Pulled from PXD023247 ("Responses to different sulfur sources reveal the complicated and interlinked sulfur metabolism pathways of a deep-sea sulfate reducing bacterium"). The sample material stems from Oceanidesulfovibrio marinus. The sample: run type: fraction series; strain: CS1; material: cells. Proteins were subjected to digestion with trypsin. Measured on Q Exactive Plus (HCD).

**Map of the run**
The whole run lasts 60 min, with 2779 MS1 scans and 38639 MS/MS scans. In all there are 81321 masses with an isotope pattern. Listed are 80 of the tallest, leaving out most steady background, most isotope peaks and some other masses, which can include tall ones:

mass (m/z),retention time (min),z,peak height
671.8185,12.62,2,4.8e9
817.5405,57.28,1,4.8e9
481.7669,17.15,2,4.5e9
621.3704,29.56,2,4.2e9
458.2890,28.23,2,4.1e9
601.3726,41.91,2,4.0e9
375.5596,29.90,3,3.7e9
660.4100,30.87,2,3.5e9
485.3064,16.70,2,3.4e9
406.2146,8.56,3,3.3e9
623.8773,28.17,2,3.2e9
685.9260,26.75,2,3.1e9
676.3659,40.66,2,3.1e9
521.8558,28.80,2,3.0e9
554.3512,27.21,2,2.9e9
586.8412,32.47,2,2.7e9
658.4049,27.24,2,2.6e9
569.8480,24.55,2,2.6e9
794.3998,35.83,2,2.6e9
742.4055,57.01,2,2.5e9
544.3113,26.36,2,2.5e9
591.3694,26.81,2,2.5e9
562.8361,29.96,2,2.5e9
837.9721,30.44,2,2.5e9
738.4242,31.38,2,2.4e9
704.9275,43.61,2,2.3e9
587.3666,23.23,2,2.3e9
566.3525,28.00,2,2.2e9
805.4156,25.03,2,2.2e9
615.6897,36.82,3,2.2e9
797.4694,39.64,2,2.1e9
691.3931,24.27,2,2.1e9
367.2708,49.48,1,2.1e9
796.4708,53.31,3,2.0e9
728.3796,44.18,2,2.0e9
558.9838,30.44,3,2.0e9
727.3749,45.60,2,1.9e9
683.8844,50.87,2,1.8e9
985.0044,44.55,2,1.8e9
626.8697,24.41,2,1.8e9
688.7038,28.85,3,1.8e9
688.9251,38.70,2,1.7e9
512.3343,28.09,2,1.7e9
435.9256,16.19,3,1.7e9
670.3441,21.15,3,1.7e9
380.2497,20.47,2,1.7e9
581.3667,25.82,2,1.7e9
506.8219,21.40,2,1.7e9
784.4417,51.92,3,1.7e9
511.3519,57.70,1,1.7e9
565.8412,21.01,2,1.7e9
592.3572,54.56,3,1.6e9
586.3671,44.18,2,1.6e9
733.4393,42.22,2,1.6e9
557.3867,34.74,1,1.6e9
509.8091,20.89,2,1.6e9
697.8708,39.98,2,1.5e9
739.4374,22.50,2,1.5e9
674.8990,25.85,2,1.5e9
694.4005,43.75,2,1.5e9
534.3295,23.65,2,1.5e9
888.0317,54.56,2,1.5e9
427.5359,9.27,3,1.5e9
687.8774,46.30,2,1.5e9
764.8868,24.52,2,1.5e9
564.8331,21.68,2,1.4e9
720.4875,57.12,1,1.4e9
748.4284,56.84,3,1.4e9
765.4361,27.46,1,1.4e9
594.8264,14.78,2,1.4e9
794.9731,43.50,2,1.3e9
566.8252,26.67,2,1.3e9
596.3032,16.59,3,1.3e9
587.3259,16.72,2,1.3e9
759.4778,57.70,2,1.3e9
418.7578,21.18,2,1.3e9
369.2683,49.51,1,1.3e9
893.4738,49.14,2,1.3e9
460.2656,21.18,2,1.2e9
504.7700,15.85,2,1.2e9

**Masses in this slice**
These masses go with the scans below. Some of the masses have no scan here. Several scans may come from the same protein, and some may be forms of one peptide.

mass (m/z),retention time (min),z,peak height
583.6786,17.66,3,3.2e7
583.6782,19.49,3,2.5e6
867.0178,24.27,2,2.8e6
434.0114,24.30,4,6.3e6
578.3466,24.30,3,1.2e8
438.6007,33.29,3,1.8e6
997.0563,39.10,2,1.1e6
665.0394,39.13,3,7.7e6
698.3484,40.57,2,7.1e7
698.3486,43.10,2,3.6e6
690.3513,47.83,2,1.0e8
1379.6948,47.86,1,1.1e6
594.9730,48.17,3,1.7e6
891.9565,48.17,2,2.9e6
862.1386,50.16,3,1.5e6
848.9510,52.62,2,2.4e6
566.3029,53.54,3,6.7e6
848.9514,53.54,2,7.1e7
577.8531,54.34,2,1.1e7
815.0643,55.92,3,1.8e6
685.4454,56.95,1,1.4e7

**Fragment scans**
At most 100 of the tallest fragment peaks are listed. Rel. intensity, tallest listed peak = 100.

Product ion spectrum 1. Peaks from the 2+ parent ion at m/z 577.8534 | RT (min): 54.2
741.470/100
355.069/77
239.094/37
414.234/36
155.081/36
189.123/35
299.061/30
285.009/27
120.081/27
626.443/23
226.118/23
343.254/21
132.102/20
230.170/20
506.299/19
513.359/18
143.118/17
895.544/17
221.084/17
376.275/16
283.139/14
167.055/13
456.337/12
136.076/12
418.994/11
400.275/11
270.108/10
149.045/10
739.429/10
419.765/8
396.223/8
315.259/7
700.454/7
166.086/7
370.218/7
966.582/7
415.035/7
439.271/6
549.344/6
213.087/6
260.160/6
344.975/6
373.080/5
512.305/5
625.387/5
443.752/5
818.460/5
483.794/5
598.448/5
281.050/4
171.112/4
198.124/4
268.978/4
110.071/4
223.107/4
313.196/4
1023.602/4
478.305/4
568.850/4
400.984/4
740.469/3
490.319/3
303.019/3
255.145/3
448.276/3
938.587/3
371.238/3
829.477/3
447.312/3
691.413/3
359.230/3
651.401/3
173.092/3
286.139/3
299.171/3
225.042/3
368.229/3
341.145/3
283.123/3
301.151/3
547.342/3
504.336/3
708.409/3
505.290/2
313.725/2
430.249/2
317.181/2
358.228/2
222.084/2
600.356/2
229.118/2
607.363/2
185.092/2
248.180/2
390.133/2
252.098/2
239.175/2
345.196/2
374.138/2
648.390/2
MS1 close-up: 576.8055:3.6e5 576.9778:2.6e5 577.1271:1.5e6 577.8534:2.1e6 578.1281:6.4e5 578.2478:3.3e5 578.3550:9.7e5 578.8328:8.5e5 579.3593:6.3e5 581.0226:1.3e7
Fragment assignments: y1+ at 132.102, y2+ at 189.123, y3+ at 260.160, y4+ at 317.181, y5+ at 414.234, b1+ at 343.254, b2+ at 456.337, b3+ at 513.359, b4+ at 626.443, b5+ at 741.470, b7+ at 895.544, b8+ at 966.582, b9+ at 1023.602, y2-H2O+ at 171.112, y4-H2O+ at 299.171, a1+ at 315.259, a4+ at 598.448, a8+ at 938.587, prec-H2O++ at 568.850, int. PGA at 226.118, int. DPG at 270.108, int. PGAG at 283.139, int. GID at 286.139, int. DPGA at 341.145, cleaved tag at 230.170
Shortlist:
  (tmt)-IIGIDPGAGI	0.75
  (tmt)-IIGIDPGAGL	0.25
The sequence fits with Ile and with Leu.
Protein: Glycine betaine ABC transporter substrate-binding protein (DQK91_03140, A0A6P1ZJF1)

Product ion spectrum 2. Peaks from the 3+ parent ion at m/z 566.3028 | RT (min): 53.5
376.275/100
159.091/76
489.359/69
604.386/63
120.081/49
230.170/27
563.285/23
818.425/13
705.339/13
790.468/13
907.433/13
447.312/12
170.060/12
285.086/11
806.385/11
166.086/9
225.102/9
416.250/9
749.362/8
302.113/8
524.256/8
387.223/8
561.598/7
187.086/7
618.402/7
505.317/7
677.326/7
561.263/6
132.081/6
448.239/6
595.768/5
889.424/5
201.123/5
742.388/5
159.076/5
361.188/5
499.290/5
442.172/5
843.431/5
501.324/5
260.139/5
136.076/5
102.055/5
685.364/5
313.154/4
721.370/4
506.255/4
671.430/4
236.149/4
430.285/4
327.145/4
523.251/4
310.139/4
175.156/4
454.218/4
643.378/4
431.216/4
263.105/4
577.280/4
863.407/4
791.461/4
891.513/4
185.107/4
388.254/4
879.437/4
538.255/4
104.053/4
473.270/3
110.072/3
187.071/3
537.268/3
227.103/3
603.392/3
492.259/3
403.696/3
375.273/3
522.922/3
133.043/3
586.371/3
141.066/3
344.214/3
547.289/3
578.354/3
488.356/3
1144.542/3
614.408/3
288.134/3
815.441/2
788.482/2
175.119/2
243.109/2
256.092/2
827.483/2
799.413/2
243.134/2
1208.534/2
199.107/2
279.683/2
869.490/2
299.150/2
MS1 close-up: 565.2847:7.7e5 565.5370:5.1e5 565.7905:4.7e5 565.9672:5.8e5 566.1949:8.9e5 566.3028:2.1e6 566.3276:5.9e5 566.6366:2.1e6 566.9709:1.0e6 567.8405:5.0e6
Fragment assignments: y1+ at 376.275, y2+ at 489.359, y3+ at 604.386, y4+ at 790.468, y5+ at 891.513, b1+ at 416.250, b2+ at 563.285, b3+ at 749.362, b4+ at 806.385, b5+ at 907.433, b7+ at 1208.534, y3-H2O+ at 586.371, y4-NH3++ at 387.223, b3-CH4SO+ at 685.364, b4-CH4SO+ at 742.388, b5-CH4SO+ at 843.431, b5-H2O+ at 889.424, b7-CH4SO+ at 1144.542, a1+ at 388.254, a3+ at 721.370, a5+ at 879.437, int. GT-H2O at 141.066, int. GT at 159.076, int. TW-CO at 260.139, int. TW at 288.134, int. WD at 302.113, M immonium at 104.053, W immonium at 159.091, cleaved tag at 230.170
Shortlist:
  (tmt)-WM(ox)WGTWDLK(tmt)	0.95
Protein: Glycine betaine ABC transporter substrate-binding protein (DQK91_03140, A0A6P1ZJF1)

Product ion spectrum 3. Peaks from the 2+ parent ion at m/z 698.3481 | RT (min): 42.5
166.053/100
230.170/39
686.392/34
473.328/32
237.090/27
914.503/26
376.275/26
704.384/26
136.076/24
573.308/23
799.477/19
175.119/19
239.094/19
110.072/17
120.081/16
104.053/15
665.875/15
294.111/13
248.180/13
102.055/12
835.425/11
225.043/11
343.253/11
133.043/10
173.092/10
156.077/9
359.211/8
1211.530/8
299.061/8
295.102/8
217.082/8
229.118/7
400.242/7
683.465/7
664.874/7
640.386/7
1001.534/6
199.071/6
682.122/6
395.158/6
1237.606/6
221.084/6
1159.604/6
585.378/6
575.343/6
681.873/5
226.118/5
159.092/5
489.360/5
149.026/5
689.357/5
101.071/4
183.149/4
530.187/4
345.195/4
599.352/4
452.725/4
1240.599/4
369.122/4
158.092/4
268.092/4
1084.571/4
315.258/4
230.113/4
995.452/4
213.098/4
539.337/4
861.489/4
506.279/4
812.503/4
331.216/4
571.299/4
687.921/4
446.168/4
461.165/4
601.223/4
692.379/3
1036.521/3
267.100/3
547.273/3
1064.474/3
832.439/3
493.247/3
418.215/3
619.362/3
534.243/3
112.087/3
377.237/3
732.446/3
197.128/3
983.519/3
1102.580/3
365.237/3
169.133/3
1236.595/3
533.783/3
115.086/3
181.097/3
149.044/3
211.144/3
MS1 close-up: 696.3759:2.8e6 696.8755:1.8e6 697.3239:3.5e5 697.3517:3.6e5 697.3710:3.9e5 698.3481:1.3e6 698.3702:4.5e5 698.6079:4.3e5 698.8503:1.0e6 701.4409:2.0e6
Fragment assignments: y1+ at 166.053, y2+ at 237.090, y3+ at 294.111, y4+ at 395.158, b1+ at 345.195, b3+ at 573.308, b4+ at 686.392, b5+ at 799.477, b6+ at 914.503, b7+ at 1001.534, b8+ at 1102.580, b9+ at 1159.604, y1-CH4SO+ at 102.055, y2-CH4SO+ at 173.092, y3-CH4SO+ at 230.113, b7-H2O+ at 983.519, b8-H2O+ at 1084.571, M immonium at 104.053, cleaved tag at 230.170
Shortlist:
  (tmt)-DLDLIDSTGAM(ox)	0.99
Protein: Glycine betaine ABC transporter substrate-binding protein (DQK91_03140, A0A6P1ZJF1)

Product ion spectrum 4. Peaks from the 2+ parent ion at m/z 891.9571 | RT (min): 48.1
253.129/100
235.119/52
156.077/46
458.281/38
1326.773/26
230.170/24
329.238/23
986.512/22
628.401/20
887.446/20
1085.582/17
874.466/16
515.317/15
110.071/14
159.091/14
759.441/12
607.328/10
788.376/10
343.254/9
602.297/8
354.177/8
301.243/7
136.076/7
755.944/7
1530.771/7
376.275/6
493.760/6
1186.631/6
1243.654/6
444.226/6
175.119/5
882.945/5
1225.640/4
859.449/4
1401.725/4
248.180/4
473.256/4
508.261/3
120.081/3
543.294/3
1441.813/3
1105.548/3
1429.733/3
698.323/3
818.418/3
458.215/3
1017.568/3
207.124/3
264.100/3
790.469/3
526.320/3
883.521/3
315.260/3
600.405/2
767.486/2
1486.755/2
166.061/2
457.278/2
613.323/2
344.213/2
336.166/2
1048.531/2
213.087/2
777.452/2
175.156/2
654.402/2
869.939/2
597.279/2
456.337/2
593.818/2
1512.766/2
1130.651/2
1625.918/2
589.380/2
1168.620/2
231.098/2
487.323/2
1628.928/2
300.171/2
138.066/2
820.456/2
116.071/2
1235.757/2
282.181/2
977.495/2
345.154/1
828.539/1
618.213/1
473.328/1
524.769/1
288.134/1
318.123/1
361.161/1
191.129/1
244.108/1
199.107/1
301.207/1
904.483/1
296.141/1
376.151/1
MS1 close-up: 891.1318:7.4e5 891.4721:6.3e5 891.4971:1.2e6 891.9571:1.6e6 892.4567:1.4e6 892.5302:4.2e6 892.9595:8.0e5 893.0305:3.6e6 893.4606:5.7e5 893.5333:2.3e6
Fragment assignments: y1+ at 156.077, y2+ at 253.129, y3+ at 354.177, y5+ at 597.279, y6+ at 698.323, b1+ at 344.213, b2+ at 473.256, b3+ at 602.297, b4+ at 788.376, b5+ at 887.446, b6+ at 986.512, b7+ at 1085.582, b8+ at 1186.631, b9+ at 1243.654, b10+ at 1429.733, b11+ at 1530.771, y1-H2O+ at 138.066, y2-H2O+ at 235.119, y3-H2O+ at 336.166, b8-H2O+ at 1168.620, b9-H2O+ at 1225.640, b11-H2O+ at 1512.766, a5+ at 859.449, prec-H2O++ at 882.945, int. TP at 199.107, int. GW at 244.108, int. WT at 288.134, int. TGW at 345.154, int. VTGW at 444.226, H immonium at 110.071, W immonium at 159.091, cleaved tag at 230.170
Shortlist:
  (tmt)-NEEWVVVTGWTPH	0.99
Protein: Glycine betaine ABC transporter substrate-binding protein (DQK91_03140, A0A6P1ZJF1)

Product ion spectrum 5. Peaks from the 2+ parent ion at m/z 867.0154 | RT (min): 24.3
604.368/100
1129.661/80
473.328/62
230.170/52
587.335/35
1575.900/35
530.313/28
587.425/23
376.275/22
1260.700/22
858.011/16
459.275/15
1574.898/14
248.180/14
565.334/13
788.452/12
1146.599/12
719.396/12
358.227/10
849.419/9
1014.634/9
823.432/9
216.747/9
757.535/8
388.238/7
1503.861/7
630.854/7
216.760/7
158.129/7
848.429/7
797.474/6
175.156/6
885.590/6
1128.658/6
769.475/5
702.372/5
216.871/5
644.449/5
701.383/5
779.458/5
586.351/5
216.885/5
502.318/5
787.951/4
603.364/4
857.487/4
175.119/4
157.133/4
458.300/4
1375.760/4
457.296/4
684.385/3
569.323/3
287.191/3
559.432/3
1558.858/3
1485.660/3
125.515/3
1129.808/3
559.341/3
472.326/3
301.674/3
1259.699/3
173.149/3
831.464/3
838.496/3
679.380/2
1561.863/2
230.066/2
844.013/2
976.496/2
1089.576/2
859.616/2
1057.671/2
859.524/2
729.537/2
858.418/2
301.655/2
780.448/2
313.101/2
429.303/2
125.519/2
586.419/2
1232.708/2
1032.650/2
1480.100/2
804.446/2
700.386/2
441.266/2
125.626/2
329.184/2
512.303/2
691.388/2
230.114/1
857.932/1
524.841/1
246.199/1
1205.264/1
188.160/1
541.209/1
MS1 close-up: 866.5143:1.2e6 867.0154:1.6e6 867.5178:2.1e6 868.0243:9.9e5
Fragment assignments: y1+ at 376.275, y2+ at 473.328, y3+ at 604.368, y4+ at 719.396, y6+ at 976.496, y7+ at 1089.576, y8+ at 1146.599, b1+ at 587.425, b2+ at 644.449, b3+ at 757.535, b4+ at 885.590, b5+ at 1014.634, b6+ at 1129.661, b6++ at 565.334, b7+ at 1260.700, b7++ at 630.854, b8++ at 679.380, y4-H2O+ at 701.383, y4-NH3+ at 702.372, a1+ at 559.432, a3+ at 729.537, a7+ at 1232.708, prec-H2O++ at 858.011, cleaved tag at 230.170
Shortlist:
  (tmt)-K(tmt)GLQEDMPK(tmt)	0.99
Protein: Glycine betaine ABC transporter substrate-binding protein (DQK91_03140, A0A6P1ZJF1)

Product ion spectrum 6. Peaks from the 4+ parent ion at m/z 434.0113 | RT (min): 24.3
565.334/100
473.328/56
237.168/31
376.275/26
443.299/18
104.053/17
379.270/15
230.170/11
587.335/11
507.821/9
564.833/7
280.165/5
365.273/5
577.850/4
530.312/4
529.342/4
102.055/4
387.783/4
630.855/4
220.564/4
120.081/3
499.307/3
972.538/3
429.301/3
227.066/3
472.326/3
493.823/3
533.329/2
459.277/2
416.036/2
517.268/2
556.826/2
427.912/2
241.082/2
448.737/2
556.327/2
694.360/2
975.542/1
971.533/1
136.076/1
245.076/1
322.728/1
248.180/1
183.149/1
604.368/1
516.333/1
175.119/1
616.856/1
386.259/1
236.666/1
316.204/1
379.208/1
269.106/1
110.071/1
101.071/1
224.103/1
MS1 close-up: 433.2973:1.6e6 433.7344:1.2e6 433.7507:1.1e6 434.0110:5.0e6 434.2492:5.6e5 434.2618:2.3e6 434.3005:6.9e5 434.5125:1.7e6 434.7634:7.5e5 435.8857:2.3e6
Same neutral mass as scan 5, at another charge and at about the same time. Recurring here: scan 5's b6++, b7++, y1+, y2+ and y3+.
Fragment assignments: y1+ at 376.275, y2+ at 473.328, y2++ at 237.168, y3+ at 604.368, b2++ at 322.728, b3++ at 379.270, b4++ at 443.299, b5++ at 507.821, b6++ at 565.334, b7++ at 630.855, b5-NH3++ at 499.307, b6-H2O++ at 556.327, b6-NH3++ at 556.826, int. ED-H2O at 227.066, int. ED at 245.076, Q immonium at 101.071, E immonium at 102.055, M immonium at 104.053, cleaved tag at 230.170
Shortlist:
  (tmt)-K(tmt)GLQEDMPK(tmt)	0.99
Protein: Glycine betaine ABC transporter substrate-binding protein (DQK91_03140, A0A6P1ZJF1)

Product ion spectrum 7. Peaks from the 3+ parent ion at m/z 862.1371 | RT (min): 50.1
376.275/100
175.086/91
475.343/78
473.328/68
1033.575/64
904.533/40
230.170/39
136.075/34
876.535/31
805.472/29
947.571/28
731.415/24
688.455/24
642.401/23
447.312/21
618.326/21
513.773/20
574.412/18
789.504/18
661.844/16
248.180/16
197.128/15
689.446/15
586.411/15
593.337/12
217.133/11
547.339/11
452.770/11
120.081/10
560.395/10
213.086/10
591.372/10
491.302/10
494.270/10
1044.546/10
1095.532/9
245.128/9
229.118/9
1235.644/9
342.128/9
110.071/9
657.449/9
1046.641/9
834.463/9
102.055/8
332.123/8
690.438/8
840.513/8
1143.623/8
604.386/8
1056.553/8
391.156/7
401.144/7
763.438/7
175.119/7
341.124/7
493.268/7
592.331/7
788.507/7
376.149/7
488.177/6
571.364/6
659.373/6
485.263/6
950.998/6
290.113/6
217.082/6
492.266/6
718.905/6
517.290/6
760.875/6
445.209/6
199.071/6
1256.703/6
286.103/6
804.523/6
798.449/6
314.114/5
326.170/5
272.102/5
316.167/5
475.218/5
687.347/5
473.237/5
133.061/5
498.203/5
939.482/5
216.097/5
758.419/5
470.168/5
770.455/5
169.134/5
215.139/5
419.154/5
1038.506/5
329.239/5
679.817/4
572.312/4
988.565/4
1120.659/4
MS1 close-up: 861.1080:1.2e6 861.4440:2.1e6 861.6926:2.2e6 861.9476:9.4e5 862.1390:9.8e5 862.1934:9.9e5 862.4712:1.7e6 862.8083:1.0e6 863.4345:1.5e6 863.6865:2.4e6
Fragment assignments: y1+ at 376.275, y2+ at 475.343, y3+ at 574.412, y4+ at 688.455, y5+ at 789.504, y6+ at 876.535, y7+ at 947.571, y8+ at 1046.641, b1+ at 329.239, b3+ at 571.364, b4+ at 642.401, b5+ at 805.472, b6+ at 904.533, b7+ at 1033.575, b8+ at 1235.644, int. EW(ox)S-H2O at 401.144, int. EW(ox)S at 419.154, E immonium at 102.055, Y immonium at 136.075, cleaved tag at 230.170
Shortlist:
  (tmt)-VELAYVEW(ox)SSEVASTNVVK(tmt)	0.90
Protein: Glycine betaine ABC transporter substrate-binding protein (DQK91_03140, A0A6P1ZJF1)

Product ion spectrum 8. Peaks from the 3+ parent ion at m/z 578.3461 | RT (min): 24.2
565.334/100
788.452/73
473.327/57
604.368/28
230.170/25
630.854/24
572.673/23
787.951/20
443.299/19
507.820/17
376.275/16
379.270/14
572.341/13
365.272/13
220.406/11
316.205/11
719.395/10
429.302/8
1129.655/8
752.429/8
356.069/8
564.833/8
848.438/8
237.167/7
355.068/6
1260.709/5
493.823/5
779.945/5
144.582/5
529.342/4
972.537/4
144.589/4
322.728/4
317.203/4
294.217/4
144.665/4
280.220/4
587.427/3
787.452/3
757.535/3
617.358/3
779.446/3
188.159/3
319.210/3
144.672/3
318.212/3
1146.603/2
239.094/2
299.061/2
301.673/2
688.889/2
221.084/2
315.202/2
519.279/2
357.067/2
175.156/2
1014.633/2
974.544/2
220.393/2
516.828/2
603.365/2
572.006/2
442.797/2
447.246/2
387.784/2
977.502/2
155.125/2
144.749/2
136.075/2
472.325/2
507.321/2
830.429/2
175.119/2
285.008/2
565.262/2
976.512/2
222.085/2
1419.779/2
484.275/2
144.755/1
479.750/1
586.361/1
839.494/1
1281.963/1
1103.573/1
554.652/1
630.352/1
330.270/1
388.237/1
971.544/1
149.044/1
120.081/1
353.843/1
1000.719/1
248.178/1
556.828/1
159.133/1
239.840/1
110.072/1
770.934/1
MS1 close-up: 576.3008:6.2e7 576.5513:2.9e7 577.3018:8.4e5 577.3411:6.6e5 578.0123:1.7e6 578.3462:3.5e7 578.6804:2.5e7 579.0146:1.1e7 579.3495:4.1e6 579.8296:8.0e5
Same neutral mass as scan 5, at another charge and at about the same time. Shared peaks include that scan's b6++, b7+, b7++, y1+, y2+, y3+, y4+ and y8+.
Fragment assignments: y1+ at 376.275, y2+ at 473.327, y2++ at 237.167, y3+ at 604.368, y4+ at 719.395, y5+ at 848.438, y8+ at 1146.603, b1+ at 587.427, b1++ at 294.217, b2++ at 322.728, b3+ at 757.535, b3++ at 379.270, b4++ at 443.299, b5+ at 1014.633, b5++ at 507.820, b6+ at 1129.655, b6++ at 565.334, b7+ at 1260.709, b7++ at 630.854, y3-H2O+ at 586.361, y5-H2O+ at 830.429, y6-H2O++ at 479.750, prec-H2O+++ at 572.341, prec-NH3+++ at 572.673, cleaved tag at 230.170
Shortlist:
  (tmt)-K(tmt)GLQEDMPK(tmt)	0.99
Protein: Glycine betaine ABC transporter substrate-binding protein (DQK91_03140, A0A6P1ZJF1)

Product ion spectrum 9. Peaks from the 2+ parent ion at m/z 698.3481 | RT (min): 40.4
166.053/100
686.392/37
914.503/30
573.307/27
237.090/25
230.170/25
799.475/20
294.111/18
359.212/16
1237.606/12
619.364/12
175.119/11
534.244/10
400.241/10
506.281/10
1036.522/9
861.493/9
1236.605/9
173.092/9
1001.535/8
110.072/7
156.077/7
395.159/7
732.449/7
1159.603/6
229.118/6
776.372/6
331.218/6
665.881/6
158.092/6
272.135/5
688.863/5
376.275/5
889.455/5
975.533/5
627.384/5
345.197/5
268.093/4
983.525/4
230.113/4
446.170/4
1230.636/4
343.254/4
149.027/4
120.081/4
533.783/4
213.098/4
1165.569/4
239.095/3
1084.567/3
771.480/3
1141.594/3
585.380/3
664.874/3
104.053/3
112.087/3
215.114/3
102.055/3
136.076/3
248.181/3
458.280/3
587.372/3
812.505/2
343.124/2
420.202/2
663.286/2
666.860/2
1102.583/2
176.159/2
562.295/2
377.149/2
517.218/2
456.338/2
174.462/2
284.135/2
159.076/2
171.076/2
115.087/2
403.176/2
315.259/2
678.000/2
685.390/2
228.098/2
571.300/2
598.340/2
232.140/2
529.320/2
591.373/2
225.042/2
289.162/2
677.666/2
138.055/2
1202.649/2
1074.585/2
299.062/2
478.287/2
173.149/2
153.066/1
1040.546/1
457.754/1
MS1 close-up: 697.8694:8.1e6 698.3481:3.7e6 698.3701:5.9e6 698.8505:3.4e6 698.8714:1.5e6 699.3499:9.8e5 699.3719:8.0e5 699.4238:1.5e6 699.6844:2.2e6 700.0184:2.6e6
The same precursor as scan 3, but 2 min earlier. The peaks in common include scan 3's b6+, b7+, b8+, b9+, y1+, y2+, y3+ and y4+.
Fragment assignments: y1+ at 166.053, y2+ at 237.090, y3+ at 294.111, y4+ at 395.159, b1+ at 345.197, b2+ at 458.280, b3+ at 573.307, b4+ at 686.392, b5+ at 799.475, b6+ at 914.503, b7+ at 1001.535, b8+ at 1102.583, b9+ at 1159.603, b10+ at 1230.636, y1-CH4SO+ at 102.055, y2-CH4SO+ at 173.092, y3-CH4SO+ at 230.113, y4-H2O+ at 377.149, b7-H2O+ at 983.525, b8-H2O+ at 1084.567, b9-H2O+ at 1141.594, a5+ at 771.480, a8+ at 1074.585, a10+ at 1202.649, int. TG at 159.076, int. LD at 229.118, M immonium at 104.053, cleaved tag at 230.170
Shortlist:
  (tmt)-DLDLIDSTGAM(ox)	0.99
Protein: Glycine betaine ABC transporter substrate-binding protein (DQK91_03140, A0A6P1ZJF1)

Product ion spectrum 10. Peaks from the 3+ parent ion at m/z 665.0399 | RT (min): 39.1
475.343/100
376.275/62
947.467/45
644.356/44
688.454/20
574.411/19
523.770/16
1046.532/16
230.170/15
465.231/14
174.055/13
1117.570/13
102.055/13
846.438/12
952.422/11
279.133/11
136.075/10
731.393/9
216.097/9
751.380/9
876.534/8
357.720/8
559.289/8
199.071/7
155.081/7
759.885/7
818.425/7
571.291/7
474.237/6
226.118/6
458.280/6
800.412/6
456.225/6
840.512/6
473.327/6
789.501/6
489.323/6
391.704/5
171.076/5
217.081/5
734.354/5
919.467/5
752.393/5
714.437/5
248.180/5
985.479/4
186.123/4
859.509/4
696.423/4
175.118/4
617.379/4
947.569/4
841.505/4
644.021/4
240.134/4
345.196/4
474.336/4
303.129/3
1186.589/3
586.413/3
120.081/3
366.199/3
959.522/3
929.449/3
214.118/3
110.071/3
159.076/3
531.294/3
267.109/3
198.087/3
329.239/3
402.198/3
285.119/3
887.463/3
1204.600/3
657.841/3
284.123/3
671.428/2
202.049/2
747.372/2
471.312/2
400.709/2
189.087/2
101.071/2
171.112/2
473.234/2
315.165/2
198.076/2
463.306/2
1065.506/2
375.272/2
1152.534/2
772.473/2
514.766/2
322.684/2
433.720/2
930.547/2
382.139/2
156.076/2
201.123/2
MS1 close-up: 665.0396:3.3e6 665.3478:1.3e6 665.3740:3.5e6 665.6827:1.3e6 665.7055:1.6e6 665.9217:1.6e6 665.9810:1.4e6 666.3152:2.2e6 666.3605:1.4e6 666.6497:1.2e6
Against scan 7, this peptide measures about 591.29 Da lighter. Shared peaks include that scan's b1+, y1+, y2+, y3+, y4+, y5+, y6+ and y7+. Shifted by that mass: that scan's b8+ to 644.356 (b3+ here).
Fragment assignments: y1+ at 376.275, y2+ at 475.343, y3+ at 574.411, y4+ at 688.454, y5+ at 789.501, y6+ at 876.534, y7+ at 947.569, b1+ at 329.239, b2+ at 458.280, b3+ at 644.356, b4+ at 731.393, b5+ at 818.425, b6+ at 947.467, b7+ at 1046.532, b8+ at 1117.570, b9+ at 1204.600, y4-NH3+ at 671.428, y5-NH3+ at 772.473, y6-NH3+ at 859.509, y7-NH3+ at 930.547, b5-H2O+ at 800.412, b6-H2O+ at 929.449, b9-H2O+ at 1186.589, a6+ at 919.467, int. AS at 159.076, int. ST-H2O at 171.076, int. VA at 171.112, int. NV-CO at 186.123, int. ST at 189.087, int. TN-H2O at 198.087, int. SE-H2O at 199.071, int. NV at 214.118, int. TN at 216.097, int. SE at 217.081, int. STN-H2O at 285.119, int. STN at 303.129, int. TNV at 315.165, int. STNV at 402.198, E immonium at 102.055, cleaved tag at 230.170
Shortlist:
  (tmt)-VEWSSEVASTNVVK(tmt)	0.99
Protein: Glycine betaine ABC transporter substrate-binding protein (DQK91_03140, A0A6P1ZJF1)

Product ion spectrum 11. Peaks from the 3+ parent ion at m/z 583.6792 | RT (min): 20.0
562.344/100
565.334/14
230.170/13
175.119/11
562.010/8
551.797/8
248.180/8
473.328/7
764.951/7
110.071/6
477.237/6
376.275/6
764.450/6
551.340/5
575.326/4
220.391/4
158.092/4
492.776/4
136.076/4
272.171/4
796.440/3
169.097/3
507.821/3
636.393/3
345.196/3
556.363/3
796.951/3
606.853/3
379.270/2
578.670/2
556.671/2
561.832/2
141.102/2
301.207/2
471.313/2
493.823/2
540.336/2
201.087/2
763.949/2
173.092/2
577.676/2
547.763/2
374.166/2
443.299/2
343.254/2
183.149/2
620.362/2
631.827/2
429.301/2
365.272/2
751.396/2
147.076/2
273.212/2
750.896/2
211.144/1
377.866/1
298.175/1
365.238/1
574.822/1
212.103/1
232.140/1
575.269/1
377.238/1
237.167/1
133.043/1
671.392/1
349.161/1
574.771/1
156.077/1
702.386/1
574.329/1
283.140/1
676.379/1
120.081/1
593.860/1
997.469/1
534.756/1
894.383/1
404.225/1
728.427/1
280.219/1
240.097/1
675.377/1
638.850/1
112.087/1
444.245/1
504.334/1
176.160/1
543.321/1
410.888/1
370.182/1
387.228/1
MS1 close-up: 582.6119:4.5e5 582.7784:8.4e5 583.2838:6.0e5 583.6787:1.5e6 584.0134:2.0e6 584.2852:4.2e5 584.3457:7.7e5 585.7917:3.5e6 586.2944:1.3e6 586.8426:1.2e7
Compared with scan 8, this peptide measures about 16.00 Da heavier. Shared peaks include scan 8's b3++, b4++, b5++, b6++, y1+, y2+ and y2++. Moved by the same mass, divided by the ion's charge: scan 8's b7++ to 638.850, y3+ to 620.362.
Fragment assignments: y1+ at 376.275, y2+ at 473.328, y2++ at 237.167, y3+ at 620.362, b3++ at 379.270, b4++ at 443.299, b5++ at 507.821, b6++ at 565.334, b7++ at 638.850, y3-CH4SO+ at 556.363, y4-CH4SO+ at 671.392, prec-CH4SO+++ at 562.344, prec-H2O+++ at 577.676, cleaved tag at 230.170
Shortlist:
  (tmt)-K(tmt)GLQEDM(ox)PK(tmt)	0.90
Protein: Glycine betaine ABC transporter substrate-binding protein (DQK91_03140, A0A6P1ZJF1)

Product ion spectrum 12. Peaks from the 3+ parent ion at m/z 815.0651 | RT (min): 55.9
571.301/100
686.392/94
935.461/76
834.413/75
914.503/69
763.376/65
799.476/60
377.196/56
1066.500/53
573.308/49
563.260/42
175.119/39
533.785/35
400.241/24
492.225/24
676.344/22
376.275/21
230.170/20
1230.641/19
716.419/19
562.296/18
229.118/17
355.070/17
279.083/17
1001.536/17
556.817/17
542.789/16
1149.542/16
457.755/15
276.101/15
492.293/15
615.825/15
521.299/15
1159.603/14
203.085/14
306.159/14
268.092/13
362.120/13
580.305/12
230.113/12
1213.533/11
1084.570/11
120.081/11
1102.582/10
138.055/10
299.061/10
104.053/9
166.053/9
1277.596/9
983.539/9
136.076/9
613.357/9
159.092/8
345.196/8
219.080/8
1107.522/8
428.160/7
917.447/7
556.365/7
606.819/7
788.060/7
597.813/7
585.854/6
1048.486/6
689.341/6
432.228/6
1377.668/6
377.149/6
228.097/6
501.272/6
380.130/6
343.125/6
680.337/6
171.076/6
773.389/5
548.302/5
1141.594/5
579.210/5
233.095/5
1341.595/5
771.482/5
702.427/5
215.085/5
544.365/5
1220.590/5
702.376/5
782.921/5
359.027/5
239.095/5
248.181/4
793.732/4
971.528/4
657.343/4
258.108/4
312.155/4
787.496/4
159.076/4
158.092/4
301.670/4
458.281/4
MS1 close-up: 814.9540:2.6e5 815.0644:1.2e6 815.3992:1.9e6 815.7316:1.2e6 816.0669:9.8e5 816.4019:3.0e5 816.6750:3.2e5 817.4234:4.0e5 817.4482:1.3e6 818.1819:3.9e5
Against scan 3, this peptide measures about 1047.49 Da heavier. Recurring here: that scan's b1+, b3+, b4+, b5+, b6+, b7+, b8+ and b9+. Moved by the same mass: that scan's y1+ to 1213.533 (y11+ here), y3+ to 1341.595 (y13+ here).
Fragment assignments: y1+ at 175.119, y2+ at 306.159, y3+ at 377.196, y4+ at 492.225, y5+ at 563.260, y6+ at 676.344, y7+ at 763.376, y8+ at 834.413, y9+ at 935.461, y10+ at 1066.500, y11+ at 1213.533, y13+ at 1341.595, b1+ at 345.196, b2+ at 458.281, b3+ at 573.308, b4+ at 686.392, b5+ at 799.476, b6+ at 914.503, b7+ at 1001.536, b8+ at 1102.582, b9+ at 1159.603, b10+ at 1230.641, b11+ at 1377.668, y1-NH3+ at 158.092, y9-H2O+ at 917.447, y10-H2O+ at 1048.486, y11-CH4SO+ at 1149.542, y13-CH4SO+ at 1277.596, b8-H2O+ at 1084.570, b9-H2O+ at 1141.594, a5+ at 771.482, prec-CH4SO+++ at 793.732, int. TG at 159.076, int. AM at 203.085, int. MT-H2O at 215.085, int. AM(ox) at 219.080, int. LD at 229.118, int. TGA at 230.113, int. MT at 233.095, int. ADA at 258.108, int. GAM(ox) at 276.101, int. M(ox)M at 279.083, int. M(ox)MT-H2O at 362.120, int. TGAM(ox) at 377.149, int. M(ox)MT at 380.130, M immonium at 104.053, cleaved tag at 230.170
Shortlist:
  (tmt)-DLDLIDSTGAM(ox)MTASLADAMR	0.99
Protein: Glycine betaine ABC transporter substrate-binding protein (DQK91_03140, A0A6P1ZJF1)

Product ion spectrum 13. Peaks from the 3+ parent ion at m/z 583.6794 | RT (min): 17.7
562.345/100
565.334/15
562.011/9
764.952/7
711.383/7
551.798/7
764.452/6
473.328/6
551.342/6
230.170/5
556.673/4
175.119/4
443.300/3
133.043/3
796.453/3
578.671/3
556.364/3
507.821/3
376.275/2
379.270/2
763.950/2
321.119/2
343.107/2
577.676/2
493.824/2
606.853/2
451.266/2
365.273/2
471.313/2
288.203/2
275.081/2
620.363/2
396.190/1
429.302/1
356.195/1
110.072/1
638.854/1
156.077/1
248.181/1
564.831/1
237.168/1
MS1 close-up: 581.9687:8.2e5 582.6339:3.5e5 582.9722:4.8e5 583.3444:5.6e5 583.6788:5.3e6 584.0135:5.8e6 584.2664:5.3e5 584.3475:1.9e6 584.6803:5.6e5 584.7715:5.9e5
Same precursor as scan 11, but 2 min earlier. The peaks in common include that scan's b4++, b5++, b6++, b7++, y1+, y2+, y2++ and y3+.
Fragment assignments: y1+ at 376.275, y2+ at 473.328, y2++ at 237.168, y3+ at 620.363, b3++ at 379.270, b4++ at 443.300, b5++ at 507.821, b6++ at 565.334, b7++ at 638.854, y3-CH4SO+ at 556.364, prec-CH4SO+++ at 562.345, prec-H2O+++ at 577.676, cleaved tag at 230.170
Shortlist:
  (tmt)-K(tmt)GLQEDM(ox)PK(tmt)	0.99
Protein: Glycine betaine ABC transporter substrate-binding protein (DQK91_03140, A0A6P1ZJF1)

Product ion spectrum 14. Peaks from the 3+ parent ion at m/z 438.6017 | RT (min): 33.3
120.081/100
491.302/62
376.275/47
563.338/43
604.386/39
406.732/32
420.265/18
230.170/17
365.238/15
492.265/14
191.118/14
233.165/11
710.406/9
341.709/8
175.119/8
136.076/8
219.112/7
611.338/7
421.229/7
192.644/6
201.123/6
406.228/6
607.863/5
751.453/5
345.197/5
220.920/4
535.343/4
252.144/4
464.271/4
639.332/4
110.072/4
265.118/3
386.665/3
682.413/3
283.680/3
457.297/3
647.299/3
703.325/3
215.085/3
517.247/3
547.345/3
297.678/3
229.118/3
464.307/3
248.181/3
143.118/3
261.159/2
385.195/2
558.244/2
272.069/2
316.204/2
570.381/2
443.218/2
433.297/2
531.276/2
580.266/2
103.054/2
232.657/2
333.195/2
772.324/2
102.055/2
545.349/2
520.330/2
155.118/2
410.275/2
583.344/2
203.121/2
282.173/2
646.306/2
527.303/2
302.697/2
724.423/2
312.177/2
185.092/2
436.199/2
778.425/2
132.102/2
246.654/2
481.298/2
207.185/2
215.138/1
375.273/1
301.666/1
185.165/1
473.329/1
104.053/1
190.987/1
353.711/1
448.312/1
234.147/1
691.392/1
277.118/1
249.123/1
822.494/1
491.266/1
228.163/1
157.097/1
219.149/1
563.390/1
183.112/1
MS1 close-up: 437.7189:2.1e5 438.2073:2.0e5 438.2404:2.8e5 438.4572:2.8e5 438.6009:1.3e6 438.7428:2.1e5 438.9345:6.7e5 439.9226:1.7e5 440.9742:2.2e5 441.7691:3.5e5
Fragment assignments: y1+ at 376.275, y2+ at 491.302, y3+ at 604.386, y3++ at 302.697, y4+ at 751.453, y5+ at 822.494, b3+ at 563.338, b4+ at 710.406, a2+ at 464.307, a3+ at 535.343, a4+ at 682.413, int. AF-CO at 191.118, int. LD-CO at 201.123, int. AF at 219.112, int. LD at 229.118, int. FL-CO at 233.165, int. FL at 261.159, F immonium at 120.081, Y immonium at 136.076, cleaved tag at 230.170
Shortlist:
  (tmt)-VYAFLDK(tmt)	0.95
Protein: Glycine betaine ABC transporter substrate-binding protein (DQK91_03140, A0A6P1ZJF1)

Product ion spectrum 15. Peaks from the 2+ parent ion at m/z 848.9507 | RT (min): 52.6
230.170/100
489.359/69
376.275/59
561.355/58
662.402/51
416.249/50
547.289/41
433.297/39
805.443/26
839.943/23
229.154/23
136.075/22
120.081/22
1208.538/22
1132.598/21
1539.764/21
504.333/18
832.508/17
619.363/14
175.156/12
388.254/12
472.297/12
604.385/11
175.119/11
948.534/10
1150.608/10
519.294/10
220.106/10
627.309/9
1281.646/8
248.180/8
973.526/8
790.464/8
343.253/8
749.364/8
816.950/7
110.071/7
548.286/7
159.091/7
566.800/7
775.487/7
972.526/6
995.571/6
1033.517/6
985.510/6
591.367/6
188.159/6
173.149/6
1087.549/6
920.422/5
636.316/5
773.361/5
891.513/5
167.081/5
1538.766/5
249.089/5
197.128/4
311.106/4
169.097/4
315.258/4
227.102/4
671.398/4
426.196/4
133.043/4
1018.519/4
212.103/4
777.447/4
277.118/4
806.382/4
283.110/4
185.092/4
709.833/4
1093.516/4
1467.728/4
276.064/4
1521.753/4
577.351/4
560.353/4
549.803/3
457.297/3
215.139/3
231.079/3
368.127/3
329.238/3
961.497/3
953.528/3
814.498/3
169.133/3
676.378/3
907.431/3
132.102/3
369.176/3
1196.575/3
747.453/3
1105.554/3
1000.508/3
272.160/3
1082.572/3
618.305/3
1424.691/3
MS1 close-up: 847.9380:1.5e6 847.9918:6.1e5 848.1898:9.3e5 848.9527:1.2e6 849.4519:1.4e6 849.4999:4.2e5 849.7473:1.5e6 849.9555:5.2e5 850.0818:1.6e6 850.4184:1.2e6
The same neutral mass as scan 2, in a different charge state. A modification may sit on another residue here, which would move the fragments between the two sites. The peaks in common include scan 2's b4+, b5+, b7+, y1+, y2+, y3+, y4+ and y5+.
Fragment assignments: y1+ at 376.275, y2+ at 489.359, y3+ at 604.385, y4+ at 790.464, y5+ at 891.513, y6+ at 948.534, y7+ at 1150.608, y8+ at 1281.646, b1+ at 416.249, b2+ at 547.289, b3+ at 749.364, b4+ at 806.382, b5+ at 907.431, b6+ at 1093.516, b7+ at 1208.538, y7-H2O+ at 1132.598, y7-H2O++ at 566.800, a1+ at 388.254, a2+ at 519.294, prec-H2O++ at 839.943, W immonium at 159.091, cleaved tag at 230.170
Shortlist:
  (tmt)-WMW(ox)GTWDLK(tmt)	0.99
Protein: Glycine betaine ABC transporter substrate-binding protein (DQK91_03140, A0A6P1ZJF1)

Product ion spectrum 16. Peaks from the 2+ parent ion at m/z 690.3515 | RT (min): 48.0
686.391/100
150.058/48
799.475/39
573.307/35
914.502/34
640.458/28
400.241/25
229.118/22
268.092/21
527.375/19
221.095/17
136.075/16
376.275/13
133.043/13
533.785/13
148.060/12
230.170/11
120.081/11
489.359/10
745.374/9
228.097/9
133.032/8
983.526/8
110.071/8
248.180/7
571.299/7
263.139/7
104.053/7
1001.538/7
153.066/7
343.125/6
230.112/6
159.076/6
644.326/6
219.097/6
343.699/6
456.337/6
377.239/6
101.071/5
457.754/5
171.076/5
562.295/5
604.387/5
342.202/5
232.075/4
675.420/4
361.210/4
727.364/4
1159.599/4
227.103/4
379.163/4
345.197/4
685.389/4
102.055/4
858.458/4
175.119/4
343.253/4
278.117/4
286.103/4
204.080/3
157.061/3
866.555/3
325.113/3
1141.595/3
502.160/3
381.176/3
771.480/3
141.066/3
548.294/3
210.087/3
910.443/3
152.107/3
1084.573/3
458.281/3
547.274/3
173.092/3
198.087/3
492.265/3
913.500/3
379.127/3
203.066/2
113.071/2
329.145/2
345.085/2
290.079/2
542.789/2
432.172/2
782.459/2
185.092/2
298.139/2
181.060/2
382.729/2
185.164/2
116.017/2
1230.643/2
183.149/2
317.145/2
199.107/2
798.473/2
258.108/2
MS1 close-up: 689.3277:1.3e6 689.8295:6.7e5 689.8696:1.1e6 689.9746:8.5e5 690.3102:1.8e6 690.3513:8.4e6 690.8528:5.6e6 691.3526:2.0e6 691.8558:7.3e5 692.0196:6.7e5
Compared with scan 3, the neutral mass is about 15.99 Da lighter. The peaks in common include scan 3's b1+, b3+, b4+, b5+, b6+, b7+ and b9+. Shifted by that mass: scan 3's y1+ to 150.058, y2+ to 221.095, y3+ to 278.117, y4+ to 379.163.
Fragment assignments: y1+ at 150.058, y2+ at 221.095, y3+ at 278.117, y4+ at 379.163, b1+ at 345.197, b2+ at 458.281, b3+ at 573.307, b4+ at 686.391, b5+ at 799.475, b6+ at 914.502, b7+ at 1001.538, b9+ at 1159.599, b10+ at 1230.643, b7-H2O+ at 983.526, b8-H2O+ at 1084.573, b9-H2O+ at 1141.595, a5+ at 771.480, int. TGA at 230.112, int. STGA at 317.145, int. LDL at 342.202, M immonium at 104.053, cleaved tag at 230.170
Shortlist:
  (tmt)-DLDLIDSTGAM	0.99
Protein: Glycine betaine ABC transporter substrate-binding protein (DQK91_03140, A0A6P1ZJF1)

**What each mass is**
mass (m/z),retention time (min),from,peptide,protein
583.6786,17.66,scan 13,(tmt)-K(tmt)GLQEDM(ox)PK(tmt),Glycine betaine ABC transporter substrate-binding protein (A0A6P1ZJF1)
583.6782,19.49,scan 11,(tmt)-K(tmt)GLQEDM(ox)PK(tmt),Glycine betaine ABC transporter substrate-binding protein (A0A6P1ZJF1)
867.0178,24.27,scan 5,(tmt)-K(tmt)GLQEDMPK(tmt),Glycine betaine ABC transporter substrate-binding protein (A0A6P1ZJF1)
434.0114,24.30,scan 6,(tmt)-K(tmt)GLQEDMPK(tmt),Glycine betaine ABC transporter substrate-binding protein (A0A6P1ZJF1)
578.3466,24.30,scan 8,(tmt)-K(tmt)GLQEDMPK(tmt),Glycine betaine ABC transporter substrate-binding protein (A0A6P1ZJF1)
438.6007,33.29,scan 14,(tmt)-VYAFLDK(tmt),Glycine betaine ABC transporter substrate-binding protein (A0A6P1ZJF1)
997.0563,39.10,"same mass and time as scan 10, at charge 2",(tmt)-VEWSSEVASTNVVK(tmt),Glycine betaine ABC transporter substrate-binding protein (A0A6P1ZJF1)
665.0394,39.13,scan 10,(tmt)-VEWSSEVASTNVVK(tmt),Glycine betaine ABC transporter substrate-binding protein (A0A6P1ZJF1)
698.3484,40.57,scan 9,(tmt)-DLDLIDSTGAM(ox),Glycine betaine ABC transporter substrate-binding protein (A0A6P1ZJF1)
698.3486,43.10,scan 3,(tmt)-DLDLIDSTGAM(ox),Glycine betaine ABC transporter substrate-binding protein (A0A6P1ZJF1)
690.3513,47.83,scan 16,(tmt)-DLDLIDSTGAM,Glycine betaine ABC transporter substrate-binding protein (A0A6P1ZJF1)
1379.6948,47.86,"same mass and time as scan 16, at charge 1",(tmt)-DLDLIDSTGAM,Glycine betaine ABC transporter substrate-binding protein (A0A6P1ZJF1)
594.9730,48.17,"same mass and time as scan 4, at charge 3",(tmt)-NEEWVVVTGWTPH,Glycine betaine ABC transporter substrate-binding protein (A0A6P1ZJF1)
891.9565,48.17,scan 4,(tmt)-NEEWVVVTGWTPH,Glycine betaine ABC transporter substrate-binding protein (A0A6P1ZJF1)
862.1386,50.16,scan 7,(tmt)-VELAYVEW(ox)SSEVASTNVVK(tmt),Glycine betaine ABC transporter substrate-binding protein (A0A6P1ZJF1)
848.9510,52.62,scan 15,(tmt)-WMW(ox)GTWDLK(tmt),Glycine betaine ABC transporter substrate-binding protein (A0A6P1ZJF1)
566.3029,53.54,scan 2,(tmt)-WM(ox)WGTWDLK(tmt),Glycine betaine ABC transporter substrate-binding protein (A0A6P1ZJF1)
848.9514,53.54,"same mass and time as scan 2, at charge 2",(tmt)-WM(ox)WGTWDLK(tmt),Glycine betaine ABC transporter substrate-binding protein (A0A6P1ZJF1)
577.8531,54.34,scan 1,(tmt)-IIGIDPGAGI (I or L uncertain),Glycine betaine ABC transporter substrate-binding protein (A0A6P1ZJF1)
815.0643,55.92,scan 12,(tmt)-DLDLIDSTGAM(ox)MTASLADAMR,Glycine betaine ABC transporter substrate-binding protein (A0A6P1ZJF1)
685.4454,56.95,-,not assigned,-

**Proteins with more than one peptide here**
- Scans 1, 2, 3, 4, 5, 6, 7, 8, 9, 10, 11, 12, 13, 14, 15 and 16: 9 peptides of Glycine betaine ABC transporter substrate-binding protein (DQK91_03140, A0A6P1ZJF1). These scans cover residues 29-47, 138-147, 162-204 and 227-242 of its 283 residues.